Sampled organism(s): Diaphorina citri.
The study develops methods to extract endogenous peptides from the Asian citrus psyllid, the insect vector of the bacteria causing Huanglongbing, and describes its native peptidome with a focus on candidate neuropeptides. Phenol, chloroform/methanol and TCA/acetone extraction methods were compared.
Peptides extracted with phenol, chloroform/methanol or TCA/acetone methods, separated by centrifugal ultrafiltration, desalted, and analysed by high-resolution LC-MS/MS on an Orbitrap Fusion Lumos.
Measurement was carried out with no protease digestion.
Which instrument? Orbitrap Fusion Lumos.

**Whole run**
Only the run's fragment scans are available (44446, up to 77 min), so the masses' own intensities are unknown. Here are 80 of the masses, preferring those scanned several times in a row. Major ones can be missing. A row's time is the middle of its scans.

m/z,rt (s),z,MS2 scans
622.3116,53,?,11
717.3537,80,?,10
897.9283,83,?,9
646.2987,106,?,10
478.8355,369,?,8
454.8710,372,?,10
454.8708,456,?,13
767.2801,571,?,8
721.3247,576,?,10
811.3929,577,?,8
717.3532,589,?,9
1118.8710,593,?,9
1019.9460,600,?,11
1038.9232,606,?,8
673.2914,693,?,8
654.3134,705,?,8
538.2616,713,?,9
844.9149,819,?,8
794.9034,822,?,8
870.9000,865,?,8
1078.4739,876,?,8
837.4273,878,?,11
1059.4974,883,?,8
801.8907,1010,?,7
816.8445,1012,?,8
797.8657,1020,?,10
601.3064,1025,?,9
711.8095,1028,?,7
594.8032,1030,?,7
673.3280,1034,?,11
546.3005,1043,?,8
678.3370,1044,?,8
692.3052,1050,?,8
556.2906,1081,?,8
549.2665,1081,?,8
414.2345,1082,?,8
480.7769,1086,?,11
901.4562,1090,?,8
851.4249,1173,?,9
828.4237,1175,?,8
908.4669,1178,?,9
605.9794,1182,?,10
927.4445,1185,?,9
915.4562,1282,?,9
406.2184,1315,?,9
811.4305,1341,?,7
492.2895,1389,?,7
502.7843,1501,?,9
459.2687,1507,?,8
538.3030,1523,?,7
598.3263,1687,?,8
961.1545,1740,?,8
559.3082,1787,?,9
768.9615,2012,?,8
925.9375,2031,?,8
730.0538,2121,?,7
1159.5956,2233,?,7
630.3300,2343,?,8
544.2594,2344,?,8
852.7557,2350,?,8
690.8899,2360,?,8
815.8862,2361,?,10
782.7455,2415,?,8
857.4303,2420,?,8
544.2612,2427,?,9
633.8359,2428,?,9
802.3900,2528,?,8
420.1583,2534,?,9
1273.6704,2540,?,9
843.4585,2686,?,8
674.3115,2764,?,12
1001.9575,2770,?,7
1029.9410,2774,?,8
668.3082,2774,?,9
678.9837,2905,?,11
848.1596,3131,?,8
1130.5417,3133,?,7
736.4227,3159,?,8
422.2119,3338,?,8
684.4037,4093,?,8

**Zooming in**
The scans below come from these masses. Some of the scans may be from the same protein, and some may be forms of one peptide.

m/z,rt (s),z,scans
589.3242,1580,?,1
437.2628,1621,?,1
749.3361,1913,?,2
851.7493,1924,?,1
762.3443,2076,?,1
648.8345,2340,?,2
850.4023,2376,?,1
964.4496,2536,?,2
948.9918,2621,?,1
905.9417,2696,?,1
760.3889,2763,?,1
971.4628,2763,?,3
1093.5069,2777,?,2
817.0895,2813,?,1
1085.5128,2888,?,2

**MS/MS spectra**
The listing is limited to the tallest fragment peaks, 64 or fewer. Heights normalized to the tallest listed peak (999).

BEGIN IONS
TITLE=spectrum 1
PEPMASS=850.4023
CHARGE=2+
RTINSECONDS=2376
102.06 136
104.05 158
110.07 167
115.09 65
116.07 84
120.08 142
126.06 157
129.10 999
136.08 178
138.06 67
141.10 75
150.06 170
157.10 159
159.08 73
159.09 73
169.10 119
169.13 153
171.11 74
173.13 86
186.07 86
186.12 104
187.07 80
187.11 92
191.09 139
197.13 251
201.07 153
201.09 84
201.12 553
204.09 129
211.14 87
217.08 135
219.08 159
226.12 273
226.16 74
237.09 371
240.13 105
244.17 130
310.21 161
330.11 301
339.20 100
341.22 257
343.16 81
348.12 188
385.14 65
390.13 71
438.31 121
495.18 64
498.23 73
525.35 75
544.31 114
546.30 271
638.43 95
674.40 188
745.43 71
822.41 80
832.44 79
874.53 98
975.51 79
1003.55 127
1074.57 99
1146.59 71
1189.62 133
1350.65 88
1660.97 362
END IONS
Peak labels:
150.06: y1
237.09: y2
546.30: y5
674.40: y6
1003.55: y9
1189.62: y11
219.08: b2
348.12: b3
201.07: b2-H2O
330.11: b3-H2O
191.09: a2
310.21: internal PVI
102.06: imm. E
104.05: imm. M
136.08: imm. Y
Peptide: MSEYDAESLKPVISM
ID confidence: 0.99
Source protein: Uncharacterized protein LOC108253671 (LOC108253671, A0A1S4EN01)

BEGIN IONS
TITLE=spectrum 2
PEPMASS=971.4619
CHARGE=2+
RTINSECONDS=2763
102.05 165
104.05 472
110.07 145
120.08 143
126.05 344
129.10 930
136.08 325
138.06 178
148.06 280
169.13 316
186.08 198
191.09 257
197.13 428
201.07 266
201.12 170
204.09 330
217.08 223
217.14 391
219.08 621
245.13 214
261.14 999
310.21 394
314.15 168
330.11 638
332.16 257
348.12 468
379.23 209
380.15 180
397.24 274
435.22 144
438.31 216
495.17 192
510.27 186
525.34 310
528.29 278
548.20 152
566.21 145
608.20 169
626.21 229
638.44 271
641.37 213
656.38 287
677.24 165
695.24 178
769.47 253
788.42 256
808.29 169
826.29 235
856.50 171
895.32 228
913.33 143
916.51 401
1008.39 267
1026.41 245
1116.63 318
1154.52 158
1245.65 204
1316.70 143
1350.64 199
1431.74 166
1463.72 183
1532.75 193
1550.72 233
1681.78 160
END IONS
Compared with scan 1, the neutral mass is about 242.12 Da heavier. The peaks in common include scan 1's b2 and b3. Shifted by that mass: scan 1's y5 to 788.42 (y7 here), y6 to 916.51 (y8 here), y9 to 1245.65 (y11 here), y11 to 1431.74 (y13 here).
Peak labels:
148.06: y1
261.14: y2
788.42: y7
916.51: y8
1116.63: y10
1245.65: y11
1316.70: y12
1431.74: y13
219.08: b2
348.12: b3
626.21: b5
826.29: b7
913.33: b8
1026.41: b9
1154.52: b10
1350.64: b12
1463.72: b13
1550.72: b14
1681.78: b15
201.07: b2-H2O
330.11: b3-H2O
608.20: b5-H2O
808.29: b7-H2O
895.32: b8-H2O
1008.39: b9-H2O
1532.75: b14-H2O
191.09: a2
169.13: internal PV-CO
197.13: internal PV
201.12: internal SL
217.08: internal SE
217.14: internal MI-CO
245.13: internal MI
310.21: internal PVI
314.15: internal ISM-H2O
332.16: internal ISM
380.15: internal SEY
397.24: internal PVIS
438.31: internal LKPV
495.17: internal SEYD
528.29: internal PVISM
102.05: imm. E
104.05: imm. M
136.08: imm. Y
Peptide: MSEYDAESLKPVISMIE
ID confidence: 0.99
Source protein: Uncharacterized protein LOC108253671 (LOC108253671, A0A1S4EN01)

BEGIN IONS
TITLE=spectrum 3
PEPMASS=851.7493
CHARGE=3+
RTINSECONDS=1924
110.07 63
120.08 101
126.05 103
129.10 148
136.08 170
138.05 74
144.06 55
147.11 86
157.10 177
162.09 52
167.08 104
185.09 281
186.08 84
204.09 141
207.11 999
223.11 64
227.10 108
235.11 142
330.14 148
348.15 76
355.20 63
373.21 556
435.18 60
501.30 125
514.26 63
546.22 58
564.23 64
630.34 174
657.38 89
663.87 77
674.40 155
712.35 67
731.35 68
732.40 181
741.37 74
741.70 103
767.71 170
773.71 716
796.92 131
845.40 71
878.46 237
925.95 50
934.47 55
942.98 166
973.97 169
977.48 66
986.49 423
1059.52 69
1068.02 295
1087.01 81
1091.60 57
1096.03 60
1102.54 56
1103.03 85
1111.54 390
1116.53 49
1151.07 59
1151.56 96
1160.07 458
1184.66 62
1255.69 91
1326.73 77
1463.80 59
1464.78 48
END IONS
Peak labels:
147.11: y1
373.21: y3
501.30: y4
630.34: y5
1184.66: y10
1255.69: y11
1326.73: y12
663.87: y12²⁺
1463.80: y13
732.40: y13²⁺
796.92: y14²⁺
878.46: y15²⁺
942.98: y16²⁺
986.49: y17²⁺
1068.02: y18²⁺
1111.54: y19²⁺
1160.07: y20²⁺
773.71: y20³⁺
235.11: b2
129.10: y1-H2O
355.20: y3-H2O
934.47: y16-NH3²⁺
977.48: y17-H2O²⁺
1059.52: y18-NH3²⁺
1102.54: y19-H2O²⁺
1103.03: y19-NH3²⁺
1151.07: y20-H2O²⁺
1151.56: y20-NH3²⁺
207.11: a2
157.10: internal PS-CO
167.08: internal PS-H2O
185.09: internal PS
227.10: internal PE
330.14: internal PSY-H2O
348.15: internal PSY
435.18: internal PSYS
514.26: internal RLDE
564.23: internal PSYSE
110.07: imm. H
120.08: imm. F
136.08: imm. Y
Peptide: SFPSYSEYEHAAGIRLDEKPEK
ID confidence: 0.99
Source protein: NADH dehydrogenase [ubiquinone] 1 alpha subcomplex assembly factor 2 (LOC103510714, A0A1S3D3I4)

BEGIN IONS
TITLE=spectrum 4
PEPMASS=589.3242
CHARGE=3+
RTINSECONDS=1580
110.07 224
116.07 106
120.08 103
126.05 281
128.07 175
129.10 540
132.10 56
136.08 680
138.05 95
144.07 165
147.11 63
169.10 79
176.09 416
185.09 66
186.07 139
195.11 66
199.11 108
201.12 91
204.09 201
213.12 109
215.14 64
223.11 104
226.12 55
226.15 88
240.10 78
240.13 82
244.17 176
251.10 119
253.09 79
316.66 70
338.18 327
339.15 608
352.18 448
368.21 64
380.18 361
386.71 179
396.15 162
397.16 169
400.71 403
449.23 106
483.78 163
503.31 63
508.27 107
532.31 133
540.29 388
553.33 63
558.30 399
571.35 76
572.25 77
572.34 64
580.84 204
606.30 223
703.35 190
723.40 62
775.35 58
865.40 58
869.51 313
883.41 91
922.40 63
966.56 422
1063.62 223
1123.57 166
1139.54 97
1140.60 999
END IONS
Peak labels:
147.11: y1
244.17: y2
572.34: y6
869.51: y9
966.56: y10
483.78: y10²⁺
1063.62: y11
532.31: y11²⁺
580.84: y12²⁺
253.09: b2
606.30: b6
703.35: b7
352.18: b7²⁺
400.71: b8²⁺
449.23: b9²⁺
129.10: y1-H2O
226.15: y2-H2O
226.12: internal GPA
110.07: imm. H
Peptide: HDKGPAPPPPSIAGVTPK
ID confidence: 0.90
Source protein: Uncharacterized protein LOC103517085 (LOC103517085, A0A3Q0J9E1)

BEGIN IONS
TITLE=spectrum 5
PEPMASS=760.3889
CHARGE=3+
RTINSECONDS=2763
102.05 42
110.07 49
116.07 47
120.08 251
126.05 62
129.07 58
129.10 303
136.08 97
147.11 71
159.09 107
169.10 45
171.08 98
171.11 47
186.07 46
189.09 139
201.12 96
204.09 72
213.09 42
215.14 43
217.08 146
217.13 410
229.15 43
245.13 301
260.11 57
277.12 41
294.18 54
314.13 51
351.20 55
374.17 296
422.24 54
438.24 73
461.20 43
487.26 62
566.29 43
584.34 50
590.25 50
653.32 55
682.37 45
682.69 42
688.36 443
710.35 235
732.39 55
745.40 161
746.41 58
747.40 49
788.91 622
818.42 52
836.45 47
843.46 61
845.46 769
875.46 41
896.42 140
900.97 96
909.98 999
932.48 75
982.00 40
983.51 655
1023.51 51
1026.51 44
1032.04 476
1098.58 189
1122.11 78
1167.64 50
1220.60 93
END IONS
Peak labels:
147.11: y1
294.18: y2
351.20: y3
438.24: y4
566.29: y6
653.32: y7
710.35: y8
896.42: y9
1220.60: y12
745.40: y14²⁺
788.91: y15²⁺
845.46: y16²⁺
909.98: y17²⁺
983.51: y18²⁺
1032.04: y19²⁺
688.36: y19³⁺
217.08: b2
314.13: b3
461.20: b4
590.25: b5
129.10: y1-H2O
836.45: y16-H2O²⁺
900.97: y17-H2O²⁺
189.09: a2
129.07: internal GA
201.12: internal LS
213.09: internal DP
217.13: internal PF-CO
245.13: internal PF
277.12: internal FE
374.17: internal PFE
487.26: internal PFEL
102.05: imm. E
120.08: imm. F
159.09: imm. W
Peptide: TDPFELSLRPNIWGSGASGFK
ID confidence: 0.99
Source protein: Eukaryotic translation initiation factor 4 gamma 3-like (LOC103524978, A0A3Q0INZ4)

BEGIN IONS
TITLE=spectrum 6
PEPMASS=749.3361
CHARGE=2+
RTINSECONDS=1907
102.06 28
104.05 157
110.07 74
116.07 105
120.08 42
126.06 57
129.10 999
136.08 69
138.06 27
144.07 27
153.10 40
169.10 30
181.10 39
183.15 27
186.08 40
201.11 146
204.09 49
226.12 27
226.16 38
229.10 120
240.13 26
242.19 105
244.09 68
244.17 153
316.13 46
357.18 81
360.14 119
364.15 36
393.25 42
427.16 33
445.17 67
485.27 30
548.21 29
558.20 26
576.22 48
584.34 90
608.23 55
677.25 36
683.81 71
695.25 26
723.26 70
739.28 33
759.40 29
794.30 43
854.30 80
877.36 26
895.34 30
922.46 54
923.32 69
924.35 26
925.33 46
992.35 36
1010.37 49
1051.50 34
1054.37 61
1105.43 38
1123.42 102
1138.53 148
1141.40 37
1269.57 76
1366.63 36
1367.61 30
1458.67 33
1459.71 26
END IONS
Peak labels:
116.07: y1
244.17: y2
759.40: y7
922.46: y8
1051.50: y9
1138.53: y10
1269.57: y11
1366.63: y12
683.81: y12²⁺
229.10: b2
360.14: b3
576.22: b5
739.28: b6
854.30: b7
925.33: b8
226.16: y2-H2O
558.20: b5-H2O
1123.42: b10-H2O
201.11: a2
316.13: internal PMS
445.17: internal PMSE
723.26: internal PMSEYD
102.06: imm. E
104.05: imm. M
136.08: imm. Y
Peptide: MPMSEYDAESLKP
ID confidence: 0.99
Source protein: Uncharacterized protein LOC108253671 (LOC108253671, A0A1S4EN01)

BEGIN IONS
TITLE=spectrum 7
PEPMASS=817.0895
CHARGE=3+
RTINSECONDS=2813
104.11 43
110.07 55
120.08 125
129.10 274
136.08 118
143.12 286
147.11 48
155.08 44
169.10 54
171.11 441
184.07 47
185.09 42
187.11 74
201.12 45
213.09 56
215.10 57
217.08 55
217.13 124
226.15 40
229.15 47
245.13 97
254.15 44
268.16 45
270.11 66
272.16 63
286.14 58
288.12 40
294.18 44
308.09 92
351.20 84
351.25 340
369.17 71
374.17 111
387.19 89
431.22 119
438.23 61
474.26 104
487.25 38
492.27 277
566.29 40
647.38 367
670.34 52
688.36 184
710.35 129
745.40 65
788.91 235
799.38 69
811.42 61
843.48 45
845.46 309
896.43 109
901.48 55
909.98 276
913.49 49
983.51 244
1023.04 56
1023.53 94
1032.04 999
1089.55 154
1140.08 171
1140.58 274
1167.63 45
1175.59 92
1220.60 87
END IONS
Relative to scan 5, the neutral mass is about 170.10 Da heavier. Recurring here: that scan's y9, y12, y14²⁺, y15²⁺, y16²⁺, y17²⁺, y18²⁺ and y19²⁺. Shifted by that mass: that scan's b2 to 387.19 (b4 here).
Peak labels:
147.11: y1
294.18: y2
351.20: y3
566.29: y6
710.35: y8
896.43: y9
1220.60: y12
745.40: y14²⁺
788.91: y15²⁺
845.46: y16²⁺
909.98: y17²⁺
983.51: y18²⁺
1032.04: y19²⁺
1089.55: y20²⁺
1140.08: y21²⁺
1175.59: y22²⁺
171.11: b2
272.16: b3
387.19: b4
129.10: y1-H2O
1023.04: y19-H2O²⁺
1023.53: y19-NH3²⁺
254.15: b3-H2O
369.17: b4-H2O
143.12: a2
811.42: p-NH3³⁺
185.09: internal DP-CO
201.12: internal LS
213.09: internal DP
217.08: internal TD
217.13: internal PF-CO
245.13: internal PF
270.11: internal ATD-H2O
288.12: internal ATD
374.17: internal PFE
487.25: internal PFEL
120.08: imm. F
1140.58: y21²⁺+i
Peptide: VATDPFELSLRPNIWGSGASGFK
ID confidence: 0.99
Source protein: Eukaryotic translation initiation factor 4 gamma 3-like (LOC103524978, A0A3Q0INZ4)

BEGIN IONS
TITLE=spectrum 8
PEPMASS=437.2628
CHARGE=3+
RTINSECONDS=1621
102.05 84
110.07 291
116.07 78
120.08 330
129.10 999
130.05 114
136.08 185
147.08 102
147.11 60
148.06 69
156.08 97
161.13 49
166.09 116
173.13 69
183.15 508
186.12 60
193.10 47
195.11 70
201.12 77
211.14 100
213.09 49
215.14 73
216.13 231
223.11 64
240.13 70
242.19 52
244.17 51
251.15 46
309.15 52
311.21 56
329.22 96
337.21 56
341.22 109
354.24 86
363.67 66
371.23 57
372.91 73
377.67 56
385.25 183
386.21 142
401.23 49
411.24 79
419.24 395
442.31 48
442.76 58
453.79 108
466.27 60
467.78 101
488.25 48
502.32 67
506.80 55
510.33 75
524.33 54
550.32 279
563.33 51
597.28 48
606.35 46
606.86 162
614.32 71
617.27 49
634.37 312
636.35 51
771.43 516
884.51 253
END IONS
Peak labels:
166.09: y1
563.33: y4
634.37: y5
771.43: y6
386.21: y6²⁺
884.51: y7
442.76: y7²⁺
506.80: y8²⁺
550.32: y9²⁺
606.86: y10²⁺
211.14: b2
183.15: a2
311.21: internal ISK-H2O
329.22: internal ISK
466.27: internal SKIH
110.07: imm. H
120.08: imm. F
Peptide: PISKIHARQIF
ID confidence: 0.99
Source protein: Enolase (LOC103518187, A0A3Q0JGQ6)

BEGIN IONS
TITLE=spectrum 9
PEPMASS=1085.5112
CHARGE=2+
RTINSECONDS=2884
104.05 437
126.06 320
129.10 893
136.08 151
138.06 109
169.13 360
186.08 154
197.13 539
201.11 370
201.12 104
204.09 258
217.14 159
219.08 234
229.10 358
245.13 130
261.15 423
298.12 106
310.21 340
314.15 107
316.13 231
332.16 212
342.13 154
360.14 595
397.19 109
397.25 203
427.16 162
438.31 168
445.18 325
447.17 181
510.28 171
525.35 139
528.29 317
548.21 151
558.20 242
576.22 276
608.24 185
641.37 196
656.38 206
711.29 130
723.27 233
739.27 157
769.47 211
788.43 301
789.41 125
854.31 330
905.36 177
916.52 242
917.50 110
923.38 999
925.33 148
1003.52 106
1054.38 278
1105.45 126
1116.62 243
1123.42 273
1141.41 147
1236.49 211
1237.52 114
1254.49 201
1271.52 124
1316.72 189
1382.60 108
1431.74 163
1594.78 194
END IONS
Relative to scan 2, this peptide measures about 228.10 Da heavier. The peaks in common include that scan's y2, y7, y8, y10, y12 and y13. Shifted by that mass: scan 2's b2 to 447.17 (b4 here), b3 to 576.22 (b5 here), b5 to 854.31 (b7 here), b7 to 1054.38 (b9 here), b8 to 1141.41 (b10 here).
Peak labels:
261.15: y2
788.43: y7
916.52: y8
1116.62: y10
1316.72: y12
1431.74: y13
1594.78: y14
229.10: b2
360.14: b3
447.17: b4
576.22: b5
739.27: b6
854.31: b7
925.33: b8
1054.38: b9
1141.41: b10
1254.49: b11
1382.60: b12
342.13: b3-H2O
558.20: b5-H2O
1123.42: b10-H2O
1236.49: b11-H2O
201.11: a2
711.29: a6
169.13: internal PV-CO
197.13: internal PV
201.12: internal SL
217.14: internal MI-CO
219.08: internal MS
245.13: internal MI
298.12: internal PMS-H2O
310.21: internal PVI
314.15: internal ISM-H2O
316.13: internal PMS
332.16: internal ISM
397.25: internal PVIS
438.31: internal LKPV
445.18: internal PMSE
528.29: internal PVISM
608.24: internal PMSEY
723.27: internal PMSEYD
104.05: imm. M
136.08: imm. Y
Peptide: MPMSEYDAESLKPVISMIE
ID confidence: 0.98
Source protein: Uncharacterized protein LOC108253671 (LOC108253671, A0A1S4EN01)

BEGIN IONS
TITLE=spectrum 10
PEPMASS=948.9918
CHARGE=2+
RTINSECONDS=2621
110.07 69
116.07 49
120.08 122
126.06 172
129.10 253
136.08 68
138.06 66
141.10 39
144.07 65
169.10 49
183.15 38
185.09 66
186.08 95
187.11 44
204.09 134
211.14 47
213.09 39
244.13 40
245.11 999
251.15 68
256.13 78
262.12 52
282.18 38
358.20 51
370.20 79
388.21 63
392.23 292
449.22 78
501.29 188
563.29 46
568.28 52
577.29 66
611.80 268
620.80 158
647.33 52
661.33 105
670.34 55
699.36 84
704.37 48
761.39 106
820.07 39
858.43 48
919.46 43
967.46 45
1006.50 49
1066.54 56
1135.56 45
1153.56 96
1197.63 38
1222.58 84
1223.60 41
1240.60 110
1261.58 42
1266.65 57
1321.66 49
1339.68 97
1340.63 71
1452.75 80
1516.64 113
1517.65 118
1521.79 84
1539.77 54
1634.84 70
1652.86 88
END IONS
Peak labels:
245.11: y2
358.20: y3
185.09: b2
256.13: b3
704.37: b7
919.46: b9
1006.50: b10
1153.56: b11
577.29: b11²⁺
1240.60: b12
620.80: b12²⁺
1339.68: b13
670.34: b13²⁺
1452.75: b14
1539.77: b15
1652.86: b16
1135.56: b11-H2O
568.28: b11-H2O²⁺
1222.58: b12-H2O
611.80: b12-H2O²⁺
1321.66: b13-H2O
661.33: b13-H2O²⁺
1521.79: b15-H2O
761.39: b15-H2O²⁺
1634.84: b16-H2O
141.10: internal PA-CO
169.10: internal PA
183.15: internal PL-CO
187.11: internal SV
211.14: internal PL
282.18: internal APL
110.07: imm. H
120.08: imm. F
Peptide: SPAPLTHTNSFSVLSLPE
ID confidence: 0.99
Source protein: Eukaryotic translation initiation factor 4 gamma 3-like (LOC103524978, A0A3Q0INZ4)

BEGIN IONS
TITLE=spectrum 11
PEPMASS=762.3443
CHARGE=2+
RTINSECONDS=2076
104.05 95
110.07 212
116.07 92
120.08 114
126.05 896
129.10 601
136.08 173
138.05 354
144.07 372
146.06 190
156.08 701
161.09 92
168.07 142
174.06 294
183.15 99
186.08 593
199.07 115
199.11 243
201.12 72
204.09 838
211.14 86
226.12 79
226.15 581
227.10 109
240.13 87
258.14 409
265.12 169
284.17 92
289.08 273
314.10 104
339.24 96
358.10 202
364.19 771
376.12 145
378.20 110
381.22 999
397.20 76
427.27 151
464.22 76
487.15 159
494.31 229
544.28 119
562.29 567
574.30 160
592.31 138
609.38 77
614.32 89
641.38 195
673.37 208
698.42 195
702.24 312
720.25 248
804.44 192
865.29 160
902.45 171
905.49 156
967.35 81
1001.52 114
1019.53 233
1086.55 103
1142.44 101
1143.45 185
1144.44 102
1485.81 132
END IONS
Peak labels:
156.08: y1
284.17: y2
381.22: y3
494.31: y4
641.38: y5
804.44: y6
905.49: y7
1019.53: y8
174.06: b1
289.08: b2
376.12: b3
720.25: b6
1001.52: y8-H2O
358.10: b3-H2O
487.15: b4-H2O
702.24: b6-H2O
865.29: b7-H2O
146.06: a1
339.24: internal LPK
104.05: imm. M
110.07: imm. H
120.08: imm. F
136.08: imm. Y
Peptide: [Acetyl]-MDSENTYFLPKH
ID confidence: 0.99
Source protein: Amino acid transporter AVT1J (LOC103512626, A0A3Q0J569)

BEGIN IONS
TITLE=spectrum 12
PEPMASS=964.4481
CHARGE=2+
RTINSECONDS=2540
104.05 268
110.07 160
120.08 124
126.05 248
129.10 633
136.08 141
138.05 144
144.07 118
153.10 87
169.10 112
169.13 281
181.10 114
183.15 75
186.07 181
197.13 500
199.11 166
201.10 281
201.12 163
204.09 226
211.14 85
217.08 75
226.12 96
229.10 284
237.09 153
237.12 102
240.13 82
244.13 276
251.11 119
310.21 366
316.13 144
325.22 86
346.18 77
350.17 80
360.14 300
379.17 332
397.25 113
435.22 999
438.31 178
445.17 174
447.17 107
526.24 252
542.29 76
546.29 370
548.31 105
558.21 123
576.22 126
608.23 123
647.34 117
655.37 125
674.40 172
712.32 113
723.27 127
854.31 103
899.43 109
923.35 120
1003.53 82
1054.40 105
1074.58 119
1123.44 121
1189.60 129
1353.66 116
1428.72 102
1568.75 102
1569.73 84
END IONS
Against scan 1, this peptide measures about 228.09 Da heavier. Shared peaks include that scan's y2, y5, y6, y9 and y11. Shifted by that mass: scan 1's b2 to 447.17 (b4 here), b3 to 576.22 (b5 here).
Peak labels:
237.09: y2
350.17: y3
546.29: y5
674.40: y6
1003.53: y9
1074.58: y10
1189.60: y11
1568.75: y14
229.10: b2
360.14: b3
447.17: b4
576.22: b5
854.31: b7
1054.40: b9
558.21: b5-H2O
201.10: a2
310.21: internal PVI
316.13: internal PMS
325.22: internal KPV
397.25: internal PVIS
438.31: internal LKPV
445.17: internal PMSE
723.27: internal PMSEYD
104.05: imm. M
136.08: imm. Y
Peptide: MPMSEYDAESLKPVISM
ID confidence: 0.99
Source protein: Uncharacterized protein LOC108253671 (LOC108253671, A0A1S4EN01)

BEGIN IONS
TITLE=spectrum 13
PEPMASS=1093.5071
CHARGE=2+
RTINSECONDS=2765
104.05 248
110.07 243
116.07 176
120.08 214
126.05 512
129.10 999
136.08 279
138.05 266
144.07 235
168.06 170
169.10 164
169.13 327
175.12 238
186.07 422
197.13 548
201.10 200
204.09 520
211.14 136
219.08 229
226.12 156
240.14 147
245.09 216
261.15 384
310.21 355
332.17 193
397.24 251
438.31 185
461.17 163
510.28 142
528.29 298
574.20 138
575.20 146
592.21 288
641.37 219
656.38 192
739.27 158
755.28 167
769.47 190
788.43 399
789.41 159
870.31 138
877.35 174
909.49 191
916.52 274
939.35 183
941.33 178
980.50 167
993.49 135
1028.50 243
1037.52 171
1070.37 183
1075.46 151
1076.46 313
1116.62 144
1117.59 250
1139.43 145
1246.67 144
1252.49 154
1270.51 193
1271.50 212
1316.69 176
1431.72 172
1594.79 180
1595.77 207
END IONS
Against scan 9, the neutral mass is about 15.99 Da heavier. Shared peaks include scan 9's y2, y7, y8, y10, y12, y13 and y14. Shifted by that mass: that scan's b2 to 245.09, b5 to 592.21, b6 to 755.28, b7 to 870.31, b8 to 941.33.
Peak labels:
261.15: y2
788.43: y7
916.52: y8
1116.62: y10
1316.69: y12
1431.72: y13
1594.79: y14
245.09: b2
592.21: b5
755.28: b6
870.31: b7
941.33: b8
1070.37: b9
1270.51: b11
789.41: y14-NH3²⁺
574.20: b5-H2O
1252.49: b11-H2O
310.21: internal PVI
332.17: internal ISM
397.24: internal PVIS
438.31: internal LKPV
528.29: internal PVISM
104.05: imm. M
136.08: imm. Y
1271.50: b11+i
Peptide: M[Oxidation]PMSEYDAESLKPVISMIE
ID confidence: 0.90
Other contenders: MPM[Oxidation]SEYDAESLKPVISMIE 0.05
Same sequence; the site is what is uncertain.
Source protein: Uncharacterized protein LOC108253671 (LOC108253671, A0A1S4EN01)

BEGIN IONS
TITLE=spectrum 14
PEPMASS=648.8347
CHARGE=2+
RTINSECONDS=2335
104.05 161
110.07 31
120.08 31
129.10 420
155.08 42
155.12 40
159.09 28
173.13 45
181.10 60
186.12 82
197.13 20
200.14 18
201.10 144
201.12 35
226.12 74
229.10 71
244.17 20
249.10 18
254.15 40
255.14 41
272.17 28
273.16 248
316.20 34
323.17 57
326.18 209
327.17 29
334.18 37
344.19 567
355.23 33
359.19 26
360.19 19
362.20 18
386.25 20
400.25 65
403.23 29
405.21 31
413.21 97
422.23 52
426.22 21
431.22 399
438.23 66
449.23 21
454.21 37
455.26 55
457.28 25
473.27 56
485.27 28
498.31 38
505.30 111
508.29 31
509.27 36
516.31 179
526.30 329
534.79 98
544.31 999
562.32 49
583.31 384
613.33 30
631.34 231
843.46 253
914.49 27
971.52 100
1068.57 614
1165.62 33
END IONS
Peak labels:
272.17: y2
843.46: y7
422.23: y7²⁺
914.49: y8
971.52: y9
1068.57: y10
534.79: y10²⁺
1165.62: y11
583.31: y11²⁺
229.10: b2
454.21: b5
255.14: y2-NH3
449.23: y8-NH3²⁺
201.10: a2
426.22: a5
226.12: internal PGA
323.17: internal PPGA
104.05: imm. M
Peptide: MPPGAPVMMLPR
ID confidence: 0.99
Source protein: Toll-interacting protein B (LOC103516940, A0A1S3DEQ6)

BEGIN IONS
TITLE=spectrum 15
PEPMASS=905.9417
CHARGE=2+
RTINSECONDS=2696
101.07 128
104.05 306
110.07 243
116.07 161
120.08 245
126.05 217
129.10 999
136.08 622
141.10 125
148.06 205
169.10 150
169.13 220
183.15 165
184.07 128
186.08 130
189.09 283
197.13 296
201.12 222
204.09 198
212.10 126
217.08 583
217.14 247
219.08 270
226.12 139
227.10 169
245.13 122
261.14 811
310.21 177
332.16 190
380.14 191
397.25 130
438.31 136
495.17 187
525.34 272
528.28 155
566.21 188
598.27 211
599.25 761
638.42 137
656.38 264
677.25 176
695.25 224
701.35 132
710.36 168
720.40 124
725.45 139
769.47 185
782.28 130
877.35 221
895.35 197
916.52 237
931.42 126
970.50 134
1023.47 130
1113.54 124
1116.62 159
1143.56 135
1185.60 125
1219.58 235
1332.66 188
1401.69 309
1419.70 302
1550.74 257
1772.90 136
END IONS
Against scan 2, the neutral mass is about 131.04 Da lighter. Recurring here: scan 2's y1, y2, y8 and y10. Shifted by that mass: that scan's b3 to 217.08 (b2 here), b5 to 495.17 (b4 here), b7 to 695.25 (b6 here), b8 to 782.28 (b7 here), b9 to 895.35 (b8 here).
Peak labels:
148.06: y1
261.14: y2
916.52: y8
1116.62: y10
217.08: b2
380.14: b3
495.17: b4
566.21: b5
695.25: b6
782.28: b7
895.35: b8
1023.47: b9
1219.58: b11
1332.66: b12
1419.70: b13
710.36: b13²⁺
1550.74: b14
877.35: b8-H2O
1401.69: b13-H2O
701.35: b13-H2O²⁺
189.09: a2
169.13: internal PV-CO
197.13: internal PV
201.12: internal SL
217.14: internal MI-CO
219.08: internal SM
245.13: internal MI
310.21: internal PVI
332.16: internal ISM
397.25: internal PVIS
438.31: internal LKPV
528.28: internal PVISM
104.05: imm. M
136.08: imm. Y
Peptide: SEYDAESLKPVISMIE
ID confidence: 0.99
Source protein: Uncharacterized protein LOC108253671 (LOC108253671, A0A1S4EN01)

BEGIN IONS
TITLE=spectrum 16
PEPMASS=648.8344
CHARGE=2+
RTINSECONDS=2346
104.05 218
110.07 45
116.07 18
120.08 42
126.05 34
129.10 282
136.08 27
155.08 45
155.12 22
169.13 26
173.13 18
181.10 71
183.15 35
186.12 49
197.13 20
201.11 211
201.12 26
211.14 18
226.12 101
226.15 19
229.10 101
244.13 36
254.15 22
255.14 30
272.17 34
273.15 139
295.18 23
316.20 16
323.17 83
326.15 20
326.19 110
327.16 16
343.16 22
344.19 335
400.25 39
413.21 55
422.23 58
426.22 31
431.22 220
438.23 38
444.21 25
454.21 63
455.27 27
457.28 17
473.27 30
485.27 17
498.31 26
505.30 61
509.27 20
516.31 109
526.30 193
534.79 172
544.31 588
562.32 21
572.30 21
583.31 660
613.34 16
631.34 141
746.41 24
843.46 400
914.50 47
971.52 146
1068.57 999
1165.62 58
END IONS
The same precursor as scan 14 and at about the same time. Shared peaks include that scan's y7, y7²⁺, y8, y9, y10, y10²⁺, y11 and y11²⁺.
Peak labels:
272.17: y2
746.41: y6
843.46: y7
422.23: y7²⁺
914.50: y8
971.52: y9
1068.57: y10
534.79: y10²⁺
1165.62: y11
583.31: y11²⁺
229.10: b2
326.15: b3
454.21: b5
255.14: y2-NH3
201.11: a2
426.22: a5
155.08: internal PG
169.13: internal PV-CO
183.15: internal LP-CO
197.13: internal PV
211.14: internal LP
226.12: internal PGA
323.17: internal PPGA
104.05: imm. M
Peptide: MPPGAPVMMLPR
ID confidence: 0.99
Source protein: Toll-interacting protein B (LOC103516940, A0A1S3DEQ6)

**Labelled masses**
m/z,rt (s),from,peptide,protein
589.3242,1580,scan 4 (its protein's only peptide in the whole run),HDKGPAPPPPSIAGVTPK,Uncharacterized protein LOC103517085 (A0A3Q0J9E1) (rests on one peptide)
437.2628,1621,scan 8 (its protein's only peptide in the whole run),PISKIHARQIF,Enolase (A0A3Q0JGQ6) (rests on one peptide)
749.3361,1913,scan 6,MPMSEYDAESLKP,Uncharacterized protein LOC108253671 (A0A1S4EN01)
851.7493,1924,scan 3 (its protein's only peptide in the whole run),SFPSYSEYEHAAGIRLDEKPEK,NADH dehydrogenase [ubiquinone] 1 alpha subcomplex assembly factor 2 (A0A1S3D3I4) (rests on one peptide)
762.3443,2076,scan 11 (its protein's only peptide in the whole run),[Acetyl]-MDSENTYFLPKH,Amino acid transporter AVT1J (A0A3Q0J569) (rests on one peptide)
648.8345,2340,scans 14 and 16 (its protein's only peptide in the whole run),MPPGAPVMMLPR,Toll-interacting protein B (A0A1S3DEQ6) (rests on one peptide)
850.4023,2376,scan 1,MSEYDAESLKPVISM,Uncharacterized protein LOC108253671 (A0A1S4EN01)
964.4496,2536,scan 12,MPMSEYDAESLKPVISM,Uncharacterized protein LOC108253671 (A0A1S4EN01)
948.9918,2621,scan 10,SPAPLTHTNSFSVLSLPE,Eukaryotic translation initiation factor 4 gamma 3-like (A0A3Q0INZ4)
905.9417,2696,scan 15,SEYDAESLKPVISMIE,Uncharacterized protein LOC108253671 (A0A1S4EN01)
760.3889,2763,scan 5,TDPFELSLRPNIWGSGASGFK,Eukaryotic translation initiation factor 4 gamma 3-like (A0A3Q0INZ4)
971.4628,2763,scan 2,MSEYDAESLKPVISMIE,Uncharacterized protein LOC108253671 (A0A1S4EN01)
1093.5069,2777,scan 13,M[Oxidation]PMSEYDAESLKPVISMIE (site uncertain),Uncharacterized protein LOC108253671 (A0A1S4EN01)
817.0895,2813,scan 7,VATDPFELSLRPNIWGSGASGFK,Eukaryotic translation initiation factor 4 gamma 3-like (A0A3Q0INZ4)
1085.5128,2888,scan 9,MPMSEYDAESLKPVISMIE,Uncharacterized protein LOC108253671 (A0A1S4EN01)

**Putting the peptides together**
- Scans 1, 2, 6, 9, 12, 13 and 15: 6 peptides of Uncharacterized protein LOC108253671 (LOC108253671, A0A1S4EN01). These scans cover residues 18-36 of its 185 residues.
- Scans 5, 7 and 10: 3 peptides of Eukaryotic translation initiation factor 4 gamma 3-like (LOC103524978, A0A3Q0INZ4). These scans cover residues 210-232 and 249-266 of its 360 residues.